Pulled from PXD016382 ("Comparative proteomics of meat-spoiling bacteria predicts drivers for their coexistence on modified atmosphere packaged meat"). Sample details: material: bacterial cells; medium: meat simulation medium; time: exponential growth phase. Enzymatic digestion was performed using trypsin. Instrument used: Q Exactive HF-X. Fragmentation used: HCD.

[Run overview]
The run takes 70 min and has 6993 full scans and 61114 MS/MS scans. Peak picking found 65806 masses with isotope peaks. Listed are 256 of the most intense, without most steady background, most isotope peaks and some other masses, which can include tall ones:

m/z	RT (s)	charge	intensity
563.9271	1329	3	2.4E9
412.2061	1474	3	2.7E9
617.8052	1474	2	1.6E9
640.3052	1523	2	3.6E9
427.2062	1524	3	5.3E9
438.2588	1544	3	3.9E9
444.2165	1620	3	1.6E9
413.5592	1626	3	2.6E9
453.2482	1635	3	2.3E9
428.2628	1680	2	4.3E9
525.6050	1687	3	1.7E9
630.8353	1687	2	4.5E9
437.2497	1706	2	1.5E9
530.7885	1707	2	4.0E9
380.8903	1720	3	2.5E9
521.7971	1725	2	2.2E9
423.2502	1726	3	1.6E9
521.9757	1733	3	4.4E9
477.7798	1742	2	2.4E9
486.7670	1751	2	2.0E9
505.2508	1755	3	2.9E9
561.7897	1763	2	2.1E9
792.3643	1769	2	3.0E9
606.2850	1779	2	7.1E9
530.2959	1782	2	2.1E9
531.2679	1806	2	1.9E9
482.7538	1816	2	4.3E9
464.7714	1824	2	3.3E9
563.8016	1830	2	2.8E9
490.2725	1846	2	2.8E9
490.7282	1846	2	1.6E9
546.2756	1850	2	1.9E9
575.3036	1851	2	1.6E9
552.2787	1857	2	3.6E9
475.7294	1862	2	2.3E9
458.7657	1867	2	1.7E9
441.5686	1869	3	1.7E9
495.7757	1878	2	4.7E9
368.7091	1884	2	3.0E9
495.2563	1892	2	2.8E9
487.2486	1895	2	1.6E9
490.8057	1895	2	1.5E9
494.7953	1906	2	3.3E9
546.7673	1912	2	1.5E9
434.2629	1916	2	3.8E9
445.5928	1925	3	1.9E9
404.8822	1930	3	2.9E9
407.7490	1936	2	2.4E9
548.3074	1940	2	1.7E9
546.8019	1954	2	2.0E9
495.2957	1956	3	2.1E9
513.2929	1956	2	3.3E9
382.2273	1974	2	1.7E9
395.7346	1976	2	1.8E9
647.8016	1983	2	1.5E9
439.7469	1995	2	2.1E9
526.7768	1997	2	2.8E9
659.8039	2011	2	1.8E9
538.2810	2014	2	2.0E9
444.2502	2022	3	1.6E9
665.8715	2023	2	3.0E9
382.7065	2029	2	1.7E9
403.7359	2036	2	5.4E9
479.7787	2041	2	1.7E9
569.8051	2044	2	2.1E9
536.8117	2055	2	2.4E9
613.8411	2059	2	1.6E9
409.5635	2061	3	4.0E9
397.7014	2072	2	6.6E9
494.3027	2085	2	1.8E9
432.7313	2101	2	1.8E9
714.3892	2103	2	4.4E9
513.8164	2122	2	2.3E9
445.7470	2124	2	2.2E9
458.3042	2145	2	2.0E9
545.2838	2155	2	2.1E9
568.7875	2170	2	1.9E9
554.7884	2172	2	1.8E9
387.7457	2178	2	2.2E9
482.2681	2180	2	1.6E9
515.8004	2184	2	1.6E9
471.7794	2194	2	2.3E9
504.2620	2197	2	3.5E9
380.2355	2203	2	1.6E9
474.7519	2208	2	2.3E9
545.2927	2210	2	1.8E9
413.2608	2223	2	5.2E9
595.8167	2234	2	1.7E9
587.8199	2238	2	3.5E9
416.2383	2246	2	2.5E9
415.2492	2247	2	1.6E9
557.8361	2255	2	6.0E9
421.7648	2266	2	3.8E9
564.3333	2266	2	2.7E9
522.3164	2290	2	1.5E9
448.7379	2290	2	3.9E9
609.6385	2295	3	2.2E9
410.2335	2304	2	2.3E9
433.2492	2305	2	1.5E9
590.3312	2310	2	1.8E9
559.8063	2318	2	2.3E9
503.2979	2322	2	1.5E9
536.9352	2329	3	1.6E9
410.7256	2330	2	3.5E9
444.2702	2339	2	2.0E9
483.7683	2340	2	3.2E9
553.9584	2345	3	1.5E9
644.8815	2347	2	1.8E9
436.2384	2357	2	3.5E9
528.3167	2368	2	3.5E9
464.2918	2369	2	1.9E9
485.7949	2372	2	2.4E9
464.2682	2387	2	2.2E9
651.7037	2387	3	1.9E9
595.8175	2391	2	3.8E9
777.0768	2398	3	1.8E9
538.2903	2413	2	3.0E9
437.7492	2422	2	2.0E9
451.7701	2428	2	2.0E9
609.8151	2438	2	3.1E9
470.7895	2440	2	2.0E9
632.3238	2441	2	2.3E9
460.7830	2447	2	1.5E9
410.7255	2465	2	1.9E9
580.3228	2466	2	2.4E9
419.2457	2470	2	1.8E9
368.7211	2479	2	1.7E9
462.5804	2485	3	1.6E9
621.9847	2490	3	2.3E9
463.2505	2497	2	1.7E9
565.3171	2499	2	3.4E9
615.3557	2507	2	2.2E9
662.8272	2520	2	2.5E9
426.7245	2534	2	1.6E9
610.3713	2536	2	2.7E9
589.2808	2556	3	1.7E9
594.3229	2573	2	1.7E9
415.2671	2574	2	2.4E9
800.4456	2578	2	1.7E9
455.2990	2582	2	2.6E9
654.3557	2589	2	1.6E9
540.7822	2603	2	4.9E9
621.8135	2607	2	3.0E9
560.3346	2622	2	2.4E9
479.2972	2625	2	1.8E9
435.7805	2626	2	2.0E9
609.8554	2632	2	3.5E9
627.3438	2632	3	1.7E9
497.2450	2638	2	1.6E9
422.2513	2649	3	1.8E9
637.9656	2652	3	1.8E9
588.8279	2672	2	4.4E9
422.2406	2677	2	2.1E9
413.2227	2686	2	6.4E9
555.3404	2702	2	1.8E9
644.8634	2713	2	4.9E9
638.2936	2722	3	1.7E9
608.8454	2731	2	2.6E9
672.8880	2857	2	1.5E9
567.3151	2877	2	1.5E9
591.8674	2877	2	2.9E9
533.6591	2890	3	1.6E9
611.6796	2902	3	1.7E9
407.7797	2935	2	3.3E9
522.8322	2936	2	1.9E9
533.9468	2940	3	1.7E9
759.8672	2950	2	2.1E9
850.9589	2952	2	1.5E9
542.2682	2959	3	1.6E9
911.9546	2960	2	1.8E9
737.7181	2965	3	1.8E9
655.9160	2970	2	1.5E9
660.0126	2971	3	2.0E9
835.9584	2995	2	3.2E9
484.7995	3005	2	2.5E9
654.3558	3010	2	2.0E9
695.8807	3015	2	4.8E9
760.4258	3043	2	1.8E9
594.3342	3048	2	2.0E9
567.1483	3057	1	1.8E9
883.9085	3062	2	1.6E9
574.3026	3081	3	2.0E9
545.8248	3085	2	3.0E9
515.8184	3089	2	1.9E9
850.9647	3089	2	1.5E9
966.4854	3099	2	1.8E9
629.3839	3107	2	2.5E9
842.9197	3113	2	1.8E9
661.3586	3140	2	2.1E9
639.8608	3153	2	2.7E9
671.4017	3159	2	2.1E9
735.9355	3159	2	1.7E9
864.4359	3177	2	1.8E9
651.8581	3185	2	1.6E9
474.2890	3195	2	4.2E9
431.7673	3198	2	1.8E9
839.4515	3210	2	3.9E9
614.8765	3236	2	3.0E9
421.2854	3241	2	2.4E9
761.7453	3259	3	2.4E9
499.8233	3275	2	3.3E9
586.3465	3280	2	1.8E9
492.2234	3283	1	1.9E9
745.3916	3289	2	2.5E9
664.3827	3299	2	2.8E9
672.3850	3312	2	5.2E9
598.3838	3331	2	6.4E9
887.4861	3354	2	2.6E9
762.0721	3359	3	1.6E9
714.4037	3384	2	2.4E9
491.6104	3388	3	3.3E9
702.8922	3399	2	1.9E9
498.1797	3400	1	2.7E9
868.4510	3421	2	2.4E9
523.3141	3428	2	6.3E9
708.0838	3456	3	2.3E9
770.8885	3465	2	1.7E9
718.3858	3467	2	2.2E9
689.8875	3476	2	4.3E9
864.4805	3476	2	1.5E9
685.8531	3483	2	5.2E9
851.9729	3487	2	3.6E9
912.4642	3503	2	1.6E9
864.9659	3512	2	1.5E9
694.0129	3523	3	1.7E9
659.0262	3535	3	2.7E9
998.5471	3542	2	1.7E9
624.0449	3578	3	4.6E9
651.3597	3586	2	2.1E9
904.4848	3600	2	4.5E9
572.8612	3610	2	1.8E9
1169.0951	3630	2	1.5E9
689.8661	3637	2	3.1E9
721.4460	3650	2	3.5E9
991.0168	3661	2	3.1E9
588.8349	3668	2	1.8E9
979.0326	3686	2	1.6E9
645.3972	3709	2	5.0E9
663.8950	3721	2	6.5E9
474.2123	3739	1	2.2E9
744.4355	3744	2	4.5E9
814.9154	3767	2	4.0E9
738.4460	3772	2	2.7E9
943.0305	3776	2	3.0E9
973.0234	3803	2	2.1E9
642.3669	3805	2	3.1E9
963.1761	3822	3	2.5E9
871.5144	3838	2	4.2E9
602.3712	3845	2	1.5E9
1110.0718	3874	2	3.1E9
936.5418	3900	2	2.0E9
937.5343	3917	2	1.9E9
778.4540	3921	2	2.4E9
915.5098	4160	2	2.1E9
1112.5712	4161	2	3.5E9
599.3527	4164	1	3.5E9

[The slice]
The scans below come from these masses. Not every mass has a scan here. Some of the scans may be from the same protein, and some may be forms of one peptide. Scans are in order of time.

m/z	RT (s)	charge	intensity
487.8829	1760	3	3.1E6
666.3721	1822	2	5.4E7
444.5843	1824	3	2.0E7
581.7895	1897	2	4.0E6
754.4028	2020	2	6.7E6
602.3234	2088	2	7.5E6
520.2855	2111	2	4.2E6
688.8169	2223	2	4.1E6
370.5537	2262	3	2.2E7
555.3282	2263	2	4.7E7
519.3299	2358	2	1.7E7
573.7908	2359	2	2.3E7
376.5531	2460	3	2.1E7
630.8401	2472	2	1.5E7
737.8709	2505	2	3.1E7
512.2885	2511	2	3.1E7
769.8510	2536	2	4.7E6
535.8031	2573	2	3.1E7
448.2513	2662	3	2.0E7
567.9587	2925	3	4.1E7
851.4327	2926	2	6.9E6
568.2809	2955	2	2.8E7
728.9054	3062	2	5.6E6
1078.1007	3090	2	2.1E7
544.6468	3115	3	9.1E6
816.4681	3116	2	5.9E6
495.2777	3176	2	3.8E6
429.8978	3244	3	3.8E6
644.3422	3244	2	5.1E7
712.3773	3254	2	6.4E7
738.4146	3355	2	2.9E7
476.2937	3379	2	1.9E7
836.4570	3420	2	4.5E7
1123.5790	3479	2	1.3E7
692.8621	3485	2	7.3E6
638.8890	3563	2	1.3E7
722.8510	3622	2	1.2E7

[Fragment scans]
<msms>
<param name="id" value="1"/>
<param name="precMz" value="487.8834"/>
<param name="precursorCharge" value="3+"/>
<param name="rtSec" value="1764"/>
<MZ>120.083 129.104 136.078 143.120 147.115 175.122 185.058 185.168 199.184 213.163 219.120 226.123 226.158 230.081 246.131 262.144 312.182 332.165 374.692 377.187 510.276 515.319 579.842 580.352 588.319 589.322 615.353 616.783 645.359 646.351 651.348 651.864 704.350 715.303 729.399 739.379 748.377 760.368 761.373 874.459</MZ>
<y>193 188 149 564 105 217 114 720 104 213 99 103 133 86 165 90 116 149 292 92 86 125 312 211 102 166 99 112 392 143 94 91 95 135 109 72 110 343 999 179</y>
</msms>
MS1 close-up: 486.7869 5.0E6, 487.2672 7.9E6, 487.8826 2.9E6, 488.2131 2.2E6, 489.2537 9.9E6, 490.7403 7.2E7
ID: DNPSIEDHEYDK (prob. 90%)
Peak assignments:
ion	m/z
immonium Y	136.078
y1	147.115
b2	230.081
y2	262.144
y10²⁺	616.783

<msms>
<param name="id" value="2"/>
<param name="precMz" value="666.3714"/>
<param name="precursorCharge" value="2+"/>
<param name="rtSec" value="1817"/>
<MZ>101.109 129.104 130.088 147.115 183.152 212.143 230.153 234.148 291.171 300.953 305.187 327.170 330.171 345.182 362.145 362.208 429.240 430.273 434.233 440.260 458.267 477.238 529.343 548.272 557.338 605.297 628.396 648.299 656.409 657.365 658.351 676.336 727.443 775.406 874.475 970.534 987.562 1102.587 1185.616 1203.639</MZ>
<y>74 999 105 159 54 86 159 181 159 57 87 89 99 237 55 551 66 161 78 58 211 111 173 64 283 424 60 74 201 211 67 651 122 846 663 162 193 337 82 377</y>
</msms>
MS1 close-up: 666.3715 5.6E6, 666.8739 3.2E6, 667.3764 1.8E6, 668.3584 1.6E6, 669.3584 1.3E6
ID: KTDIVVAGADAGSK (prob. 99%)
Peak assignments:
ion	m/z
a1	101.109
y1-H2O	129.104
y1-NH3	130.088
y1	147.115
b2-H2O	212.143
b2	230.153
y2	234.148
y3	291.171
b3-H2O	327.170
TDI internal	330.171
b3	345.182
y4	362.208
TDIV internal	429.240
a4	430.273
b4-H2O	440.260
b4	458.267
y5	477.238
a5	529.343
y6	548.272
b5	557.338
y7	605.297
b6	656.409
parent-H2O²⁺	657.365
y8	676.336
b7	727.443
y9	775.406
y10	874.475
b10	970.534
y11	987.562
y12	1102.587
y13	1203.639

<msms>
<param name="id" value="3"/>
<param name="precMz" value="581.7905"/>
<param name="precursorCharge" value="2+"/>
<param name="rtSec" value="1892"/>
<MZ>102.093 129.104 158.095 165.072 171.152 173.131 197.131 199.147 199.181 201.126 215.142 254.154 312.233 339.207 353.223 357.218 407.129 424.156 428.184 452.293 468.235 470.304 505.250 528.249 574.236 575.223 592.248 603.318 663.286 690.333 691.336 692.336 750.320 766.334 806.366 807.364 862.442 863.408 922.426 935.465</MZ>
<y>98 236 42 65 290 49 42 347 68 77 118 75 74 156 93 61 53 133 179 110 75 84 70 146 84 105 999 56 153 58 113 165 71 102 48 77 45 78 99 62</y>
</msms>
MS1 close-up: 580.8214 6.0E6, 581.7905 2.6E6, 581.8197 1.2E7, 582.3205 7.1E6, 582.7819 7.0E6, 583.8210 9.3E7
ID: NAM[Oxidation]NIDGLGNK (prob. 60%); or none of these (prob. 40%)
Peak assignments:
ion	m/z
a2	158.095
y6	603.318

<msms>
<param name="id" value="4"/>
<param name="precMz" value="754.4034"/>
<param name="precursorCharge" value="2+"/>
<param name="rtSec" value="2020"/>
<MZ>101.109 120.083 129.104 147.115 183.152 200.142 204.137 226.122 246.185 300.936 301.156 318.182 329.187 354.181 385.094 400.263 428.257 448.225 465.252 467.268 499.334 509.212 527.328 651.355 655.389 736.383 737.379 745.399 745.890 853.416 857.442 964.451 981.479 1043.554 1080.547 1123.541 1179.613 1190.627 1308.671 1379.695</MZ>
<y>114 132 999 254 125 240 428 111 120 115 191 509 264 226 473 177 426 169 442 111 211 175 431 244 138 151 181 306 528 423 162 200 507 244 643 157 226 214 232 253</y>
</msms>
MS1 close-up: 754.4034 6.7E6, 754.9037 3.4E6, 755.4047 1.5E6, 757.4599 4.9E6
ID: KAEVVQSDSVFNGK (prob. 99%)
Peak assignments:
ion	m/z
a1	101.109
immonium F	120.083
y1-H2O	129.104
y1	147.115
b2	200.142
y2	204.137
y3-NH3	301.156
y3	318.182
b3	329.187
a4	400.263
b4	428.257
y4-NH3	448.225
y4	465.252
a5	499.334
b5	527.328
y6	651.355
b6	655.389
parent-H2O²⁺	745.399
parent-NH3²⁺	745.890
y8	853.416
b8	857.442
y9-NH3	964.451
y9	981.479
b10	1043.554
y10	1080.547
y11	1179.613
b11	1190.627
y12	1308.671
y13	1379.695

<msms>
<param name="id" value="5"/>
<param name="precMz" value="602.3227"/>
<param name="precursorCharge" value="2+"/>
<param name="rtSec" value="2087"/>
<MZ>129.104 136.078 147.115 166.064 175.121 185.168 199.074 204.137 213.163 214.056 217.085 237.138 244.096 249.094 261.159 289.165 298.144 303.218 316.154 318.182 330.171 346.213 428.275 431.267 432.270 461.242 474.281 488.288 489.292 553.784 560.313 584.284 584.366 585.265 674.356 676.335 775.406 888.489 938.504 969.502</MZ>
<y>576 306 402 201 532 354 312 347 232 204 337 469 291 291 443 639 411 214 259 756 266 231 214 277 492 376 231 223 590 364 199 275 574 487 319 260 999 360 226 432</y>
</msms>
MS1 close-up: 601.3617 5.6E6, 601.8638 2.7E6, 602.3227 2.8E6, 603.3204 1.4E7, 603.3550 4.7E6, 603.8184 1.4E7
Against scan 2, the neutral mass is about 128.10 Da lighter. The peaks in common include that scan's y1, y8 and y9. Moved by the same mass: that scan's b3 to 217.085 (b2 here), b4 to 330.171 (b3 here).
ID: TDIVVAGADAGSK (prob. 90%)
Peak assignments:
ion	m/z
y1-H2O	129.104
y1	147.115
b2-H2O	199.074
b2	217.085
b3	330.171
y8	676.335
y9	775.406

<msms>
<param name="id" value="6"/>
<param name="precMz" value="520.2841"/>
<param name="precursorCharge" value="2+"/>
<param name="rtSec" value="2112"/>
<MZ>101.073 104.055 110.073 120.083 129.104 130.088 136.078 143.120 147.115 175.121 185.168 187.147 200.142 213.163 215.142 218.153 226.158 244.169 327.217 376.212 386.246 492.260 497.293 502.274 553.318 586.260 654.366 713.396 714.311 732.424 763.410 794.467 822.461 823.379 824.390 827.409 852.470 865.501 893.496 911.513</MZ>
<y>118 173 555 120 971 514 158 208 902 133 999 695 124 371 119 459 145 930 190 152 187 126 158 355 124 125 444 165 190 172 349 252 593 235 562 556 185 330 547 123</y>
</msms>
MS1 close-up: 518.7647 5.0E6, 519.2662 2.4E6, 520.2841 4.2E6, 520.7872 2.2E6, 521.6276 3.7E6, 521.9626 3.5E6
ID: VIIQM[Oxidation]YEK (prob. 98%)
Peak assignments:
ion	m/z
immonium Q	101.073
immonium M	104.055
y1-H2O	129.104
y1-NH3	130.088
immonium Y	136.078
y1	147.115
a2	185.168
b2	213.163
IIQM[Oxidation] internal	502.274
y4	586.260
y6-CH4SO	763.410
y6	827.409

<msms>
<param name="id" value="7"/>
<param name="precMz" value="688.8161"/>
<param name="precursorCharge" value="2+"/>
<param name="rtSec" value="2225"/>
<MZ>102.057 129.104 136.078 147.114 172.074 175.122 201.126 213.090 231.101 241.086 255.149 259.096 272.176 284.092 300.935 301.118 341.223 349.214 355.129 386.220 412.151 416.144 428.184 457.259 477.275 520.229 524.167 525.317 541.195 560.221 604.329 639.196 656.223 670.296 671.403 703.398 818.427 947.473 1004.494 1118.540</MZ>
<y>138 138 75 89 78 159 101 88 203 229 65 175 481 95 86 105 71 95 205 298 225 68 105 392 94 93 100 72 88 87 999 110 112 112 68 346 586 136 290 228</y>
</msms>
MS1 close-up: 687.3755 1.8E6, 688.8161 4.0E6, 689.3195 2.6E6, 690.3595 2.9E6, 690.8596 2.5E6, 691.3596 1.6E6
ID: EENGEDVFANPR (prob. 99%)
Peak assignments:
ion	m/z
a1	102.057
NG internal	172.074
y1	175.122
a2	231.101
b2-H2O	241.086
y2-NH3	255.149
b2	259.096
y2	272.176
ENG internal	301.118
b3-H2O	355.129
y3	386.220
b4-H2O	412.151
NGED internal	416.144
y4	457.259
b5-H2O	541.195
y5	604.329
b6-H2O	656.223
y6	703.398
y7	818.427
y8	947.473
y9	1004.494
y10	1118.540

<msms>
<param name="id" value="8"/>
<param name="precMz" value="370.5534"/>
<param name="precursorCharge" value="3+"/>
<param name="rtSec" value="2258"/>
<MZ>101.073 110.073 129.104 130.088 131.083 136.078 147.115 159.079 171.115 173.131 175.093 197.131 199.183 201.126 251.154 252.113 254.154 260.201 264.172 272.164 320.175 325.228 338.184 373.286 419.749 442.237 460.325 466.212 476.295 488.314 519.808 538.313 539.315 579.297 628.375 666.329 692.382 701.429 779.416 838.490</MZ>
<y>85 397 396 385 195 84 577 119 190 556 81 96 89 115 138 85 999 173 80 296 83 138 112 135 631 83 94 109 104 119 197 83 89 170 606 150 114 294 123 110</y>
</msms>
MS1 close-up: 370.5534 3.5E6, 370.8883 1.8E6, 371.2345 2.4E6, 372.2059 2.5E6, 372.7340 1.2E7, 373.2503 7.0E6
ID: ASLHNVDLIK (prob. 99%)
Peak assignments:
ion	m/z
immonium H	110.073
y1-H2O	129.104
y1-NH3	130.088
a2	131.083
y1	147.115
b2	159.079
SL-CO internal	173.131
SL internal	201.126
LH internal	251.154
HN internal	252.113
b3-H2O	254.154
y2	260.201
b3	272.164
SLH-H2O internal	320.175
SLH internal	338.184
y3	373.286
y7²⁺	419.749
NVDL internal	442.237
HNVD internal	466.212
y8²⁺	476.295
y4	488.314
y9²⁺	519.808
y6	701.429
y7	838.490

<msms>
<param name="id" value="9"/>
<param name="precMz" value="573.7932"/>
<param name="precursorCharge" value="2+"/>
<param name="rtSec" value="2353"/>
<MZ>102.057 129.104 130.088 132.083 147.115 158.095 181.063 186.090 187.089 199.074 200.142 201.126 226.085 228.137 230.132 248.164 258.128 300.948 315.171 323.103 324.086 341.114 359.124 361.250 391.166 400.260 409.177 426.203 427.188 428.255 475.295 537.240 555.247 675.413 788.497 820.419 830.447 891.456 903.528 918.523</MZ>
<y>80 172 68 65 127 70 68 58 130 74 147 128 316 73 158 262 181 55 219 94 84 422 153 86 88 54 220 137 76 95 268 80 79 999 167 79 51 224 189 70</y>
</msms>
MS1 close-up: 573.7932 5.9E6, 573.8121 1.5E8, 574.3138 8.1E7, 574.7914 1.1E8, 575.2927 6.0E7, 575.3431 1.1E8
ID: NAMNIDGLGNK (prob. 90%)
Peak assignments:
ion	m/z
y1-NH3	130.088
y1	147.115
a2	158.095
b2	186.090
y8	830.447

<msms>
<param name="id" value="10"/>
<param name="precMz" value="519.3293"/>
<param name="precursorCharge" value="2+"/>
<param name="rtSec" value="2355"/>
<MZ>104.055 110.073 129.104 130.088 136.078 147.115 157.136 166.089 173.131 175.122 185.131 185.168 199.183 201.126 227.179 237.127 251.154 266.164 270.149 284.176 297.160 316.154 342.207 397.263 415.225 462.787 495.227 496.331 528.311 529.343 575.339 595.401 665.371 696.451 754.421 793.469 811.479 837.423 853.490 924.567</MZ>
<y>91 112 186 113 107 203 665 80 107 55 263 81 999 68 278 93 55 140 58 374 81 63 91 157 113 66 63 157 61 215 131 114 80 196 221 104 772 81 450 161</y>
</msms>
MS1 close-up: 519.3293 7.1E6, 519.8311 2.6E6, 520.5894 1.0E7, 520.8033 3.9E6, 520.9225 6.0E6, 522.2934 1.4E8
ID: LLDTVVIHK (prob. 99%)
Peak assignments:
ion	m/z
immonium H	110.073
y1-H2O	129.104
y1-NH3	130.088
y1	147.115
TV-CO internal	173.131
a2	199.183
TV internal	201.126
b2	227.179
IH internal	251.154
y2-H2O	266.164
y2	284.176
DTV internal	316.154
b3	342.207
y3	397.263
DTVV internal	415.225
y8²⁺	462.787
y4	496.331
y5	595.401
y6	696.451
y7-H2O	793.469
y7	811.479
y8	924.567

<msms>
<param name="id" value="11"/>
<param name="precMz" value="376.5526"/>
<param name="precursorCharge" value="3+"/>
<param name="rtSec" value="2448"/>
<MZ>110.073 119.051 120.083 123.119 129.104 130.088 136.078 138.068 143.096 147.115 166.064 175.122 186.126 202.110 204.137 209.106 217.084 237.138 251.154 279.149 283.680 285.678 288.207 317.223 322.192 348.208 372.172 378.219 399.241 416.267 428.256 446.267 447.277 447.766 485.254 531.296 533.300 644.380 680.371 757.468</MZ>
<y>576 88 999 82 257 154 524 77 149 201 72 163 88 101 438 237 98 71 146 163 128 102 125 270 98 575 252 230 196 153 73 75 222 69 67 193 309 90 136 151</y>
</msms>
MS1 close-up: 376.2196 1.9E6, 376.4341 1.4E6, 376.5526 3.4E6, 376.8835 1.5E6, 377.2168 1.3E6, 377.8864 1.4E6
ID: unidentified

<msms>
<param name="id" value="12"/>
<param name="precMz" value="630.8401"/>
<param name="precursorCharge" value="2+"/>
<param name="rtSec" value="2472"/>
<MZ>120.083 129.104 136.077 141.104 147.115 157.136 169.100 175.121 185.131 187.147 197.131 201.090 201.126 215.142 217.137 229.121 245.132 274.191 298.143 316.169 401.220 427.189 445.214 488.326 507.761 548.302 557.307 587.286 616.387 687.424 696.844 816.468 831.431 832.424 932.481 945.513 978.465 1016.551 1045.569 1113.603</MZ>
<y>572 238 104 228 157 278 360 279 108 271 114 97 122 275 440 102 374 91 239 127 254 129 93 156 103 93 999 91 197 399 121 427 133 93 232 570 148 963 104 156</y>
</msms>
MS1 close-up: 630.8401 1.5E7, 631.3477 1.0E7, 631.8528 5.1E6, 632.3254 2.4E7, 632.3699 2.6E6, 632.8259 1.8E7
ID: FPAEEAQTIVR (prob. 99%)
Peak assignments:
ion	m/z
immonium F	120.083
PA-CO internal	141.104
PA internal	169.100
y1	175.121
TI-CO internal	187.147
TI-H2O internal	197.131
AE internal	201.090
TI internal	215.142
a2	217.137
b2	245.132
y2	274.191
PAE internal	298.143
b3	316.169
PAEE internal	427.189
b4	445.214
y4	488.326
y10-H2O²⁺	548.302
y10²⁺	557.307
y5	616.387
y6	687.424
y7	816.468
y8	945.513
y9	1016.551
y10	1113.603

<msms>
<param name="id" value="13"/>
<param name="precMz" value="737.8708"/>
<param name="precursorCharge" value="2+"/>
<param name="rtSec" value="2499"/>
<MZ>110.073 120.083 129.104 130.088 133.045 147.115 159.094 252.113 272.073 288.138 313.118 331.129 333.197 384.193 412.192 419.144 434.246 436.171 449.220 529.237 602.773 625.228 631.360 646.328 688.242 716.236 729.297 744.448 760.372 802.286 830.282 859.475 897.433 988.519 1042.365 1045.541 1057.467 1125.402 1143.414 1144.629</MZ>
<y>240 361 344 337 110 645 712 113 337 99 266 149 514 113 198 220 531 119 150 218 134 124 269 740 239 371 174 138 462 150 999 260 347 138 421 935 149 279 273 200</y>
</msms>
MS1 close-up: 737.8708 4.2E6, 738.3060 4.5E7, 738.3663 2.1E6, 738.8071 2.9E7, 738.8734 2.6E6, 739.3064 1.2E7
ID: GDGTVGEDITQNIR (prob. 90%)
Peak assignments:
ion	m/z
b4-H2O	313.118
b4	331.129
b5-H2O	412.192
y5	631.360
y6	744.448
y7	859.475
y8	988.519
y9	1045.541

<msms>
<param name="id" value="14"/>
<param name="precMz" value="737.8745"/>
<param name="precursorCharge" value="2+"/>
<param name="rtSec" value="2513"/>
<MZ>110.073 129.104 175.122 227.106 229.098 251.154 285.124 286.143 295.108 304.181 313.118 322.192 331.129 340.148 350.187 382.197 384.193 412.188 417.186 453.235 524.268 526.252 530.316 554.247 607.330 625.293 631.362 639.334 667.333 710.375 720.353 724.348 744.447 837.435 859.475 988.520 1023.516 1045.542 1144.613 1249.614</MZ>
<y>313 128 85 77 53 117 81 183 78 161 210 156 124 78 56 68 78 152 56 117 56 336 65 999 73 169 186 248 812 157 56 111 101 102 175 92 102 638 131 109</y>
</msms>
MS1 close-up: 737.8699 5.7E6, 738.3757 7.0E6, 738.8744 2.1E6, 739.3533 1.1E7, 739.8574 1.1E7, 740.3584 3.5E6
The same precursor as scan 13 and at about the same time. Shared peaks include that scan's b4, y5, y6, y7, y8 and y9.
ID: GDGTVGEDITQNIR (prob. 99%)
Peak assignments:
ion	m/z
y1	175.122
VGE internal	286.143
b4-H2O	313.118
b4	331.129
b5-H2O	412.188
y4	530.316
y5	631.362
y6	744.447
y7	859.475
y8	988.520
y9	1045.542
y10	1144.613

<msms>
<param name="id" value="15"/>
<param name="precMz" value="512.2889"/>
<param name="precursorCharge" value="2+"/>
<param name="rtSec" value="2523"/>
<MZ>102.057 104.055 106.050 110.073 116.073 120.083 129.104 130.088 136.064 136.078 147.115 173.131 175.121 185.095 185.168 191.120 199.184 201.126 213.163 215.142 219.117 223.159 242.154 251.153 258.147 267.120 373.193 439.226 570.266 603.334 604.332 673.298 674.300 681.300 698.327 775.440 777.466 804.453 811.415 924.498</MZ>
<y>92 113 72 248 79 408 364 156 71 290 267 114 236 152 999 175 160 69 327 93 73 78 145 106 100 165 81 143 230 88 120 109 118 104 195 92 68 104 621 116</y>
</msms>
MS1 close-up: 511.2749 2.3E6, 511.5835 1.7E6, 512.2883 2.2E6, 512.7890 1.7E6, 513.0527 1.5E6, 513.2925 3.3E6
Against scan 6, the neutral mass is about 15.99 Da lighter. Shared peaks include scan 6's b2 and y1. Moved by the same mass: that scan's y4 to 570.266, y6 to 811.415.
ID: VIIQMYEK (prob. 99%)
Peak assignments:
ion	m/z
immonium E	102.057
immonium M	104.055
y1-H2O	129.104
y1-NH3	130.088
immonium Y	136.078
y1	147.115
a2	185.168
b2	213.163
IQ internal	242.154
y2-H2O	258.147
IQM internal	373.193
y3	439.226
y4	570.266
y5-NH3	681.300
y5	698.327
y6	811.415
y7	924.498

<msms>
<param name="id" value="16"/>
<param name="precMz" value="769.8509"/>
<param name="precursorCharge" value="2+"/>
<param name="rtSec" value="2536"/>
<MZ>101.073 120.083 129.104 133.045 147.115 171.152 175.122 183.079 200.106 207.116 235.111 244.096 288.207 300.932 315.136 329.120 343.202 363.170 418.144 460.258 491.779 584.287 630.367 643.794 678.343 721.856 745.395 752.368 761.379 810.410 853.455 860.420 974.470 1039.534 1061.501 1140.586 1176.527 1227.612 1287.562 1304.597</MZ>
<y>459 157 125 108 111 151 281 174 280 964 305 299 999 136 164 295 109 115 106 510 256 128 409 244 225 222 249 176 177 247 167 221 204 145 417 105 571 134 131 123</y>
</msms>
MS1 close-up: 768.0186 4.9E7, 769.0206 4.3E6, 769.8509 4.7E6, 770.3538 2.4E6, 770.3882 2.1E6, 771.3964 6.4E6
ID: SFQDSNDDGIGDLR (prob. 99%)
Peak assignments:
ion	m/z
immonium Q	101.073
immonium F	120.083
y1	175.122
a2	207.116
b2	235.111
QD internal	244.096
y2	288.207
b3	363.170
y4	460.258
y6	630.367
y12-H2O²⁺	643.794
y7	745.395
y8	860.420
y9	974.470
y10	1061.501
y11	1176.527
y12-NH3	1287.562
y12	1304.597

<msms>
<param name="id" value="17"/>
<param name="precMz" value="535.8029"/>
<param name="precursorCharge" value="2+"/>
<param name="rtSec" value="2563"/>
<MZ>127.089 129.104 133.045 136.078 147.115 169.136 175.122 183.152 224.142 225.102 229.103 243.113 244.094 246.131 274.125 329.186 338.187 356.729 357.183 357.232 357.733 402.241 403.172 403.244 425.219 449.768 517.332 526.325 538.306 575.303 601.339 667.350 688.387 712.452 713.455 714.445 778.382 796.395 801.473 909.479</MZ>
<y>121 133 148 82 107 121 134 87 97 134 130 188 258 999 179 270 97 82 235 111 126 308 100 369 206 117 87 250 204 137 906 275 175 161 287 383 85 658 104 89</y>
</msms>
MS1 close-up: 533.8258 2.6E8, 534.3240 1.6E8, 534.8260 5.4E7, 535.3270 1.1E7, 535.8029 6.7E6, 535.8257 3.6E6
ID: AGDIIPEVTR (prob. 90%)
Peak assignments:
ion	m/z
y1	175.122
b3	244.094
b4	357.183
y5	601.339

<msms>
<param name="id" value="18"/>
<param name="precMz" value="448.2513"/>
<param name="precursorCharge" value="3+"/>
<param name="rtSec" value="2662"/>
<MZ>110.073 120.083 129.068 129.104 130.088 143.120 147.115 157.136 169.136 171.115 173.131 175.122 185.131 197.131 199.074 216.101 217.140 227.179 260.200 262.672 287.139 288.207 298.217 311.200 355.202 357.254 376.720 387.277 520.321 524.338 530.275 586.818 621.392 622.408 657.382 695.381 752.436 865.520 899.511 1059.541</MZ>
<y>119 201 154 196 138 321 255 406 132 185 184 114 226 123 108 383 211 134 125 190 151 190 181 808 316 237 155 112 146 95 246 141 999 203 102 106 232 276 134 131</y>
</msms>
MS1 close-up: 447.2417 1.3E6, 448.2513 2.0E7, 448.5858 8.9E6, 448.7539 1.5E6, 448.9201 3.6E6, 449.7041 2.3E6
ID: VALC[Carbamidomethyl]EIHYPLK (prob. 99%)
Peak assignments:
ion	m/z
immonium H	110.073
y1-H2O	129.104
y1-NH3	130.088
a2	143.120
y1	147.115
b2	171.115
y2	260.200
y3	357.254
y4	520.321
y8²⁺	530.275
y9²⁺	586.818
y5	657.382
y7	899.511
y8	1059.541

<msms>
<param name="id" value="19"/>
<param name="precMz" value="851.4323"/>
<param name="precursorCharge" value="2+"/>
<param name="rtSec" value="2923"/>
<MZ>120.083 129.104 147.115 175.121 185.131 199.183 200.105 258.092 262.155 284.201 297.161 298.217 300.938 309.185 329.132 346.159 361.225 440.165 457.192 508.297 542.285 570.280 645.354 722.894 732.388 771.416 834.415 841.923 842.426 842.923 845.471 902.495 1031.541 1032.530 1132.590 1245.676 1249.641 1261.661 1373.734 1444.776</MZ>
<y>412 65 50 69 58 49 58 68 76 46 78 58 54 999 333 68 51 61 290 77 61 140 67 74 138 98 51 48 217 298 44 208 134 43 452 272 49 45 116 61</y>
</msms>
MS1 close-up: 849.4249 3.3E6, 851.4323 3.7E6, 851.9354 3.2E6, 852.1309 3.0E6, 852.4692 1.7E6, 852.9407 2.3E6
ID: C[Carbamidomethyl]PAQITEGLSHFVSR (prob. 99%)
Peak assignments:
ion	m/z
immonium F	120.083
y1	175.121
AQ internal	200.105
b2	258.092
y2	262.155
PAQ internal	297.161
b3	329.132
y3	361.225
b4-NH3	440.165
b4	457.192
y4	508.297
a5	542.285
b5	570.280
y5	645.354
y13²⁺	722.894
y6	732.388
y14²⁺	771.416
parent-H2O²⁺	842.426
parent-NH3²⁺	842.923
y7	845.471
y8	902.495
y9	1031.541
y10	1132.590
y11	1245.676
y12	1373.734
y13	1444.776

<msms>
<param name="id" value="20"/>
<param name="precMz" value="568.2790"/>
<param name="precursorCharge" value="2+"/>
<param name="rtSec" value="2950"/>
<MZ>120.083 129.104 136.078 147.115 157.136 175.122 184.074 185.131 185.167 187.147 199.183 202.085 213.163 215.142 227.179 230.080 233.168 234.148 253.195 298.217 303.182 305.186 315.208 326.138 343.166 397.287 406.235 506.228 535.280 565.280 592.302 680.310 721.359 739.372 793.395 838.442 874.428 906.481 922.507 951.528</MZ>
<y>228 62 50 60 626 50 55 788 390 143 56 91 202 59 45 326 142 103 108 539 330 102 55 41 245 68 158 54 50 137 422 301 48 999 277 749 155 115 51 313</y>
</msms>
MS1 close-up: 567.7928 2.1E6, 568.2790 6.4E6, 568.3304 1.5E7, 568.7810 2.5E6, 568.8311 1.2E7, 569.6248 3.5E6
ID: NDLLDFDQR (prob. 99%)
Peak assignments:
ion	m/z
immonium F	120.083
y1	175.122
a2	202.085
b2	230.080
y2	303.182
b3-NH3	326.138
b3	343.166
y4	565.280
y5	680.310
y6	793.395
y7	906.481
Apparently also in the isolation window: ALIVFGETASK, 2+, precursor 568.33. Ions: y1 147.115, b2 185.131, y2 234.148, b3 298.217, y3 305.186, b4 397.287, y4 406.235, y5 535.280, y6 592.302, y7 739.372, y8 838.442, y9 951.528

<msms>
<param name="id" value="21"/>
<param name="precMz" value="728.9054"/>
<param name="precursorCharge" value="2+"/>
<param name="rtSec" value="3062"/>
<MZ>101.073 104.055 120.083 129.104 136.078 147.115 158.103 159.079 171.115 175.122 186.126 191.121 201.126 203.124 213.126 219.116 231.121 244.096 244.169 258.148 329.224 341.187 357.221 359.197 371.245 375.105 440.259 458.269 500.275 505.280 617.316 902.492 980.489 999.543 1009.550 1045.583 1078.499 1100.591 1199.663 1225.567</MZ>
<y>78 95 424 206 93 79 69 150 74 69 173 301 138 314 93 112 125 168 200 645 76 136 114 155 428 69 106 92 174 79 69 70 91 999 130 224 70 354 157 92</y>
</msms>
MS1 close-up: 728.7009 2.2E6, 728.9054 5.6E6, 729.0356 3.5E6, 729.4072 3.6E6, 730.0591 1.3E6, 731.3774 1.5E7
ID: TGVVTPTAIMDPVR (prob. 99%)
Peak assignments:
ion	m/z
immonium M	104.055
b2	159.079
y1	175.122
VT internal	201.126
b3	258.148
a4	329.224
b4	357.221
y3	371.245
b5-H2O	440.259
b5	458.269
y9²⁺	500.275
y5	617.316
y8	902.492
y9	999.543
y10	1100.591
y11	1199.663

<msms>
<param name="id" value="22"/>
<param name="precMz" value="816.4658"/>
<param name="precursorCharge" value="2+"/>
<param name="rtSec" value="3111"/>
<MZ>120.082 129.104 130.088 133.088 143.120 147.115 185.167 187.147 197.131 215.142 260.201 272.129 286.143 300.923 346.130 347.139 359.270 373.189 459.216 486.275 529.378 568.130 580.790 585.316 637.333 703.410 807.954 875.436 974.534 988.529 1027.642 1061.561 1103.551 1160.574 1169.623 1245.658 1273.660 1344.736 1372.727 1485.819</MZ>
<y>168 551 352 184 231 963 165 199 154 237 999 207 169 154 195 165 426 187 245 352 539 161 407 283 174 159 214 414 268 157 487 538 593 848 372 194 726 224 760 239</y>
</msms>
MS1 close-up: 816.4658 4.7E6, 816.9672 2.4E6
ID: RSELPYEIDGIVIK (prob. 99%)
Peak assignments:
ion	m/z
y1-H2O	129.104
y1-NH3	130.088
y1	147.115
y2	260.201
IDG internal	286.143
y3	359.270
b3	373.189
b4	486.275
y5	529.378
b10²⁺	580.790
b11²⁺	637.333
parent-NH3²⁺	807.954
b7	875.436
b8	988.529
b9	1103.551
b10	1160.574
a11	1245.658
b11	1273.660
a12	1344.736
b12	1372.727
b13	1485.819

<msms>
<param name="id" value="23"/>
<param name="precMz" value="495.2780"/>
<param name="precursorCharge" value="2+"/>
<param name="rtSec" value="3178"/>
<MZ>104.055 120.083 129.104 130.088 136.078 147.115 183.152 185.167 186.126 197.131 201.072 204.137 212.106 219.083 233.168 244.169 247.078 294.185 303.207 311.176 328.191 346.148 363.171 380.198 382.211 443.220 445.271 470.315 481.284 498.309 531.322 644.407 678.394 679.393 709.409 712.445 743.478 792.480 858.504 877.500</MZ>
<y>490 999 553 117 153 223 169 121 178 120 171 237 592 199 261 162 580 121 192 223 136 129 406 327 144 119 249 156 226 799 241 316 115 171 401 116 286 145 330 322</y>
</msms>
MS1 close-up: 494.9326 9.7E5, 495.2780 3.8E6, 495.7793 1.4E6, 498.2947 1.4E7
ID: MDVIDLVGK (prob. 99%)
Peak assignments:
ion	m/z
immonium M	104.055
y1-H2O	129.104
y1-NH3	130.088
y1	147.115
y2-H2O	186.126
y2	204.137
a2	219.083
b2	247.078
y3	303.207
DVI internal	328.191
b3	346.148
DVID internal	443.220
y5	531.322
y6	644.407
y7	743.478
y8	858.504

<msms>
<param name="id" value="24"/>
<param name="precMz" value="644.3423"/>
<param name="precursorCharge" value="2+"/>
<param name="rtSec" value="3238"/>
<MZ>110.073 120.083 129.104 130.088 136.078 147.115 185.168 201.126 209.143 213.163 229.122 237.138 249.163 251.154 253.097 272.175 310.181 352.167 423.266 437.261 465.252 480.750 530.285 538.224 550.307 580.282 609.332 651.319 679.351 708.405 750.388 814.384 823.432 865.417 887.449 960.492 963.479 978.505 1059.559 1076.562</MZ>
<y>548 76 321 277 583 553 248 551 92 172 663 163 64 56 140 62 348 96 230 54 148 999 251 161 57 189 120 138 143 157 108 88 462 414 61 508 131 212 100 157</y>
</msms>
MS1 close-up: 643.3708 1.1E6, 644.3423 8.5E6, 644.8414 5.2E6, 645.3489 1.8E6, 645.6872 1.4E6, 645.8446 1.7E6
ID: DLVHDVADLYK (prob. 99%)
Peak assignments:
ion	m/z
immonium H	110.073
y1-H2O	129.104
y1-NH3	130.088
immonium Y	136.078
y1	147.115
LV-CO internal	185.168
a2	201.126
VH-CO internal	209.143
LV internal	213.163
b2	229.122
VH internal	237.138
HD internal	253.097
y2	310.181
VHD internal	352.167
y3	423.266
a4	437.261
b4	465.252
y8²⁺	480.750
y9²⁺	530.285
b5	580.282
y5	609.332
b6	679.351
y6	708.405
b7	750.388
y7	823.432
b8	865.417
y8	960.492
b9	978.505
y9	1059.559

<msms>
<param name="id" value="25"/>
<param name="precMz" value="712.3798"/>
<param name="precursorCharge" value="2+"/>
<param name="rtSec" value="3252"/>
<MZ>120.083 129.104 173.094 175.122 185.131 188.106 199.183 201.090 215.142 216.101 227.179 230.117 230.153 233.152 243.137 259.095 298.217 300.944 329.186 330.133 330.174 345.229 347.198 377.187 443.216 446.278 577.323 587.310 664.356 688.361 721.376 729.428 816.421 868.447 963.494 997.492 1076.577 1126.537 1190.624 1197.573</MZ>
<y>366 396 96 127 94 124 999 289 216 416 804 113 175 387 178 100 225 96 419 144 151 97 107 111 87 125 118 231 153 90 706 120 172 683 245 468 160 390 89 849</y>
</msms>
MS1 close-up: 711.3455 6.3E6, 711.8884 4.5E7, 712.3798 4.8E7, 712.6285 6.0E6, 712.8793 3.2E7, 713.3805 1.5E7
ID: LLAEEFGSMTGIR (prob. 99%)
Peak assignments:
ion	m/z
immonium F	120.083
AE-CO internal	173.094
y1	175.122
LA internal	185.131
a2	199.183
AE internal	201.090
b2	227.179
EE internal	259.095
b3	298.217
AEE internal	330.133
y3	345.229
y4	446.278
y5	577.323
y6	664.356
y7	721.376
y8	868.447
y9	997.492
y10	1126.537
y11	1197.573
Apparently also in the isolation window: TKEEVTQFINTL, 2+, precursor 711.89. Ions: b2 230.153, y2 233.152, y3 347.198, b5 587.310, b6 688.361, b7 816.421, b8 963.494, b9 1076.577, b10 1190.624

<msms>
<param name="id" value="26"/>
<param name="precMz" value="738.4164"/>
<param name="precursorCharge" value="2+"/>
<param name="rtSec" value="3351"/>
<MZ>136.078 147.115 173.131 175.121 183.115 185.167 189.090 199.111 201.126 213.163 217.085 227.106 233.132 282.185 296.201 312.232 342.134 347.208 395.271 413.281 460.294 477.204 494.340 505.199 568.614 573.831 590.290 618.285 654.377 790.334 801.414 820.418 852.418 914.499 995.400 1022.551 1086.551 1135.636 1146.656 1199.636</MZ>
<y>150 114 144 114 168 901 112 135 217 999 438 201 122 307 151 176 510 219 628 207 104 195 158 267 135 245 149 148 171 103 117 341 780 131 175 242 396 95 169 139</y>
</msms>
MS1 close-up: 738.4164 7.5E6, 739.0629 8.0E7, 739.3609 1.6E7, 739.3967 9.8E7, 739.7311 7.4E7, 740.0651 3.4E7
ID: SELPYEIDGIVIK (prob. 90%)
Peak assignments:
ion	m/z
immonium Y	136.078
y1	147.115
a2	189.090
b2	217.085
y10²⁺	573.831
b5	590.290
y10	1146.656

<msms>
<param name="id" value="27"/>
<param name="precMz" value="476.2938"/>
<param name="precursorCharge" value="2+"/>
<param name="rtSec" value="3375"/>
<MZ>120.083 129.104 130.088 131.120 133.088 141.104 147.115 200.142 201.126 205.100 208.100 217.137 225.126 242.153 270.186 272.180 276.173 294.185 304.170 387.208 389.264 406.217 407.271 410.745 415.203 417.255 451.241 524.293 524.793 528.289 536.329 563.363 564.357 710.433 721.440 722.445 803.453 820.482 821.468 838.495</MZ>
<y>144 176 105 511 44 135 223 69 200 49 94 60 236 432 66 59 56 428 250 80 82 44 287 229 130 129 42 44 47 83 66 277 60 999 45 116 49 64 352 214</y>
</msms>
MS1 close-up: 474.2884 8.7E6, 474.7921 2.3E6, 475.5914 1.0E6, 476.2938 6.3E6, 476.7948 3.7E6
ID: IQFGVLFK (prob. 99%)
Peak assignments:
ion	m/z
immonium F	120.083
y1-H2O	129.104
y1-NH3	130.088
y1	147.115
FG internal	205.100
b2-NH3	225.126
b2	242.153
GVL internal	270.186
y2-H2O	276.173
y2	294.185
FGV internal	304.170
y3	407.271
FGVL internal	417.255
b5-NH3	528.289
y5	563.363
y6	710.433
y7-NH3	821.468
y7	838.495

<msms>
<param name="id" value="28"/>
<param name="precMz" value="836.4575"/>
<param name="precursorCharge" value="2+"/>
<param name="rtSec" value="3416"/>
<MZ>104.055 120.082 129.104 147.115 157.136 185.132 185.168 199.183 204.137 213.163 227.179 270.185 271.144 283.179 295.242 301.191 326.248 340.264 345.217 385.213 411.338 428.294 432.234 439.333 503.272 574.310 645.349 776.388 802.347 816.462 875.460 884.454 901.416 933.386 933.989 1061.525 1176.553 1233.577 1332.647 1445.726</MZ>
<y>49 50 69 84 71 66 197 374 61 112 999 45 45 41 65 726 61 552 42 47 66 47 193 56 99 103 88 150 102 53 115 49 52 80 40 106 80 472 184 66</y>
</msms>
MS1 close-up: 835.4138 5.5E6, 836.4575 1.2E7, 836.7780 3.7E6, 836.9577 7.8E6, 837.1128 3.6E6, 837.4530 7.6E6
ID: LLLVGDGEVMAAAMPGK (prob. 99%)
Peak assignments:
ion	m/z
immonium M	104.055
y1-H2O	129.104
y1	147.115
LV-CO internal	185.168
a2	199.183
y2	204.137
LV internal	213.163
b2	227.179
LVG internal	270.185
y3-H2O	283.179
y3	301.191
LLV internal	326.248
b3	340.264
LVGD internal	385.213
a4	411.338
y4	432.234
b4	439.333
y5	503.272
y6	574.310
y7	645.349
y8	776.388
y9	875.460
y11	1061.525
y12	1176.553
y13	1233.577
y14	1332.647
y15	1445.726

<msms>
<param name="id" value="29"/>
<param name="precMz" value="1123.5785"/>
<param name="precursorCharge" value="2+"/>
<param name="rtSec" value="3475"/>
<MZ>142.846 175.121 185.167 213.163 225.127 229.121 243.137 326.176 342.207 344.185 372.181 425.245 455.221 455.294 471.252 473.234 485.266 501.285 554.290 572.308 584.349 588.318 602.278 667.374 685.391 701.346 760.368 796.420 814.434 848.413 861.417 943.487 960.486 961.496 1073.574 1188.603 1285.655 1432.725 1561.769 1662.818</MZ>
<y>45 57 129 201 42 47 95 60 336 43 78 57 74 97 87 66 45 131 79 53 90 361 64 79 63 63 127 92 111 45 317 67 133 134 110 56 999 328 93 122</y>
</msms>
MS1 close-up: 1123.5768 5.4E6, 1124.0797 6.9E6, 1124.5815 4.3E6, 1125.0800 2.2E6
ID: LVELETEFPDLVTGDSPTQR (prob. 99%)
Peak assignments:
ion	m/z
y1	175.121
a2	185.167
b2	213.163
EL-H2O internal	225.127
VE internal	229.121
EL internal	243.137
PDL internal	326.176
b3	342.207
LET internal	344.185
ELE internal	372.181
PDLV internal	425.245
b4	455.294
VELE internal	471.252
ELET internal	473.234
y4	501.285
y5	588.318
b6-H2O	667.374
b6	685.391
y7	760.368
b7-H2O	796.420
b7	814.434
y8	861.417
b8-H2O	943.487
y9	960.486
b8	961.496
y10	1073.574
y11	1188.603
y12	1285.655
y13	1432.725
y14	1561.769
y15	1662.818

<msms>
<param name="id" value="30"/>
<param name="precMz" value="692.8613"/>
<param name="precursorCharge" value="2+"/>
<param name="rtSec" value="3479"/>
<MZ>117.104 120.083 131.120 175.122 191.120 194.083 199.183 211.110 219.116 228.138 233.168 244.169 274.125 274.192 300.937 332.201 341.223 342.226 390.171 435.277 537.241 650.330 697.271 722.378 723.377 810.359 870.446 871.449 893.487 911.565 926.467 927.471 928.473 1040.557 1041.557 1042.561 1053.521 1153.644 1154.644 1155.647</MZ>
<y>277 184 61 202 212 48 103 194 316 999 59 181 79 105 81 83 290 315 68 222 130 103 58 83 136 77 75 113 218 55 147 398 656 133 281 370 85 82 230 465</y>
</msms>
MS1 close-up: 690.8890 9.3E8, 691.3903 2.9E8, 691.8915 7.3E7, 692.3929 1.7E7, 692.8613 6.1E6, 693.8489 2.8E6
ID: AFIC[Carbamidomethyl]PEYFIPK (prob. 90%)
Peak assignments:
ion	m/z
immonium F	120.083
a2	191.120
b2	219.116
y2	244.169
b3	332.201
y7	893.487
y8	1053.521

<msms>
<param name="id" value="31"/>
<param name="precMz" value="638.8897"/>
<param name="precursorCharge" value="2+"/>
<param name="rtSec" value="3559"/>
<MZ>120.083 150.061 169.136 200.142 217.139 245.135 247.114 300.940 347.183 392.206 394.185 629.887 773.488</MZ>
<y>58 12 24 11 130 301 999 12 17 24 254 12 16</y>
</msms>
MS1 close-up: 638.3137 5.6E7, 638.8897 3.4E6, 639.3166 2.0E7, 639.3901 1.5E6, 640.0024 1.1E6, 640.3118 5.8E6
ID: QVYIIETLIGK (prob. 60%); or none of these (prob. 40%)
Peak assignments:
ion	m/z
a2	200.142
y7	773.488

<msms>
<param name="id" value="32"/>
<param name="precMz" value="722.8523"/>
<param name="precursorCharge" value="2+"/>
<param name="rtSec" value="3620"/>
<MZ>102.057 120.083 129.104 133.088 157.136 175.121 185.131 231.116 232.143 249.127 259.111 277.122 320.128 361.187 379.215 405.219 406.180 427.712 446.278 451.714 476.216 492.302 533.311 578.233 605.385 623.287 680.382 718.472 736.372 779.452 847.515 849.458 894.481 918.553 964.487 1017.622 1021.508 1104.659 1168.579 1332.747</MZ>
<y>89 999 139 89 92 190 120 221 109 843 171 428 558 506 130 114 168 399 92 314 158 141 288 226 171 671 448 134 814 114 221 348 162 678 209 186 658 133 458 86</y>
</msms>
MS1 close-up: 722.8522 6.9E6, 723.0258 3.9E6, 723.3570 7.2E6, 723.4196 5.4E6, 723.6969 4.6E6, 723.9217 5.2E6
ID: EFFGDIIFDGER (prob. 99%)
Peak assignments:
ion	m/z
a1	102.057
immonium F	120.083
y1	175.121
a2	249.127
b2-H2O	259.111
b2	277.122
FGD internal	320.128
y3	361.187
b3-H2O	406.180
y4	476.216
b5-H2O	578.233
y5	623.287
y6	736.372
y7	849.458
y8	964.487
y9	1021.508
y10	1168.579
Apparently also in the isolation window: IGGNSVAEIIIFGR, 2+, precursor 723.42. Ions: y2 232.143, y3 379.215, y4 492.302, y5 605.385, y6 718.472, y7 847.515, y8 918.553, y9 1017.622, y10 1104.659, y13 1332.747

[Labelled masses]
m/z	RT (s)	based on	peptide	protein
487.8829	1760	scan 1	DNPSIEDHEYDK	ligA
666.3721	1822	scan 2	KTDIVVAGADAGSK	ligA
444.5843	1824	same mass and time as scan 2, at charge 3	KTDIVVAGADAGSK	ligA
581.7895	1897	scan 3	NAM[Oxidation]NIDGLGNK (uncertain)	ligA, if the peptide is right
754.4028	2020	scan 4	KAEVVQSDSVFNGK	ligA
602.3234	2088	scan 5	TDIVVAGADAGSK	ligA
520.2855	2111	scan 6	VIIQM[Oxidation]YEK	ligA
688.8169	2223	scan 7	EENGEDVFANPR	ligA
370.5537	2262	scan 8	ASLHNVDLIK	ligA
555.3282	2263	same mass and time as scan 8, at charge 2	ASLHNVDLIK	ligA
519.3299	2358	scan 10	LLDTVVIHK	ligA
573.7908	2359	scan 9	NAMNIDGLGNK	ligA
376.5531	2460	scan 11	no label	-
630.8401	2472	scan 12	FPAEEAQTIVR	ligA
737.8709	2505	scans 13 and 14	GDGTVGEDITQNIR	ligA
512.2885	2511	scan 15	VIIQMYEK	ligA
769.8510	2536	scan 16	SFQDSNDDGIGDLR	Alpha-glucosidase (A0AAW8R6Y2)
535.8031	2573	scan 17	AGDIIPEVTR	ligA
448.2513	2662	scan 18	VALC[Carbamidomethyl]EIHYPLK	RNA-binding protein (A0A2R8A199)
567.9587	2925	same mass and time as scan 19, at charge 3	C[Carbamidomethyl]PAQITEGLSHFVSR	ligA
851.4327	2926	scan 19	C[Carbamidomethyl]PAQITEGLSHFVSR	ligA
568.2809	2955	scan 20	NDLLDFDQR	ligA
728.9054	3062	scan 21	TGVVTPTAIMDPVR	ligA
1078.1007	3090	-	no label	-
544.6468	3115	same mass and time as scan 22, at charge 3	RSELPYEIDGIVIK	ligA
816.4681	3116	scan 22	RSELPYEIDGIVIK	ligA
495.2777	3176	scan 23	MDVIDLVGK	Alpha-glucosidase (A0AAW8R6Y2)
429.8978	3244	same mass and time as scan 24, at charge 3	DLVHDVADLYK	ligA
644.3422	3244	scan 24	DLVHDVADLYK	ligA
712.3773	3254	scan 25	LLAEEFGSMTGIR	ligA
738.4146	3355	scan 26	SELPYEIDGIVIK	ligA
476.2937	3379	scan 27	IQFGVLFK	RNA-binding protein (A0A2R8A199)
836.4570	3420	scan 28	LLLVGDGEVMAAAMPGK	pgsA
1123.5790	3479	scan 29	LVELETEFPDLVTGDSPTQR	ligA
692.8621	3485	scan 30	AFIC[Carbamidomethyl]PEYFIPK	RNA-binding protein (A0A2R8A199)
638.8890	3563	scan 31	QVYIIETLIGK (uncertain)	RNA-binding protein (A0A2R8A199), if the peptide is right
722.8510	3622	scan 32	EFFGDIIFDGER	RNA-binding protein (A0A2R8A199)

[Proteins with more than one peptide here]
- Scans 1, 2, 4, 5, 6, 7, 8, 9, 10, 12, 13, 14, 15, 17, 19, 20, 21, 22, 24, 25, 26 and 29: 20 peptides of DNA ligase (ligA, A0A7Z8D0D8). These scans cover residues 32-43, 48-67, 95-103, 141-154, 190-201, 277-290, 315-325, 334-347, 356-365, 371-389, 431-475, 526-538, 589-602 and 636-649 of its 674 residues. Scan 3 may belong here too.
- Scans 16 and 23: 2 peptides of Alpha-glucosidase (MX635_04055, A0AAW8R6Y2). These scans cover residues 18-31 and 198-206 of its 542 residues.
- Scans 18, 27, 30 and 32: 4 peptides of RNA-binding protein (CKN69_12105, A0A2R8A199). These scans cover residues 73-83, 89-99, 120-131 and 253-260 of its 260 residues. Scan 31 may belong here too.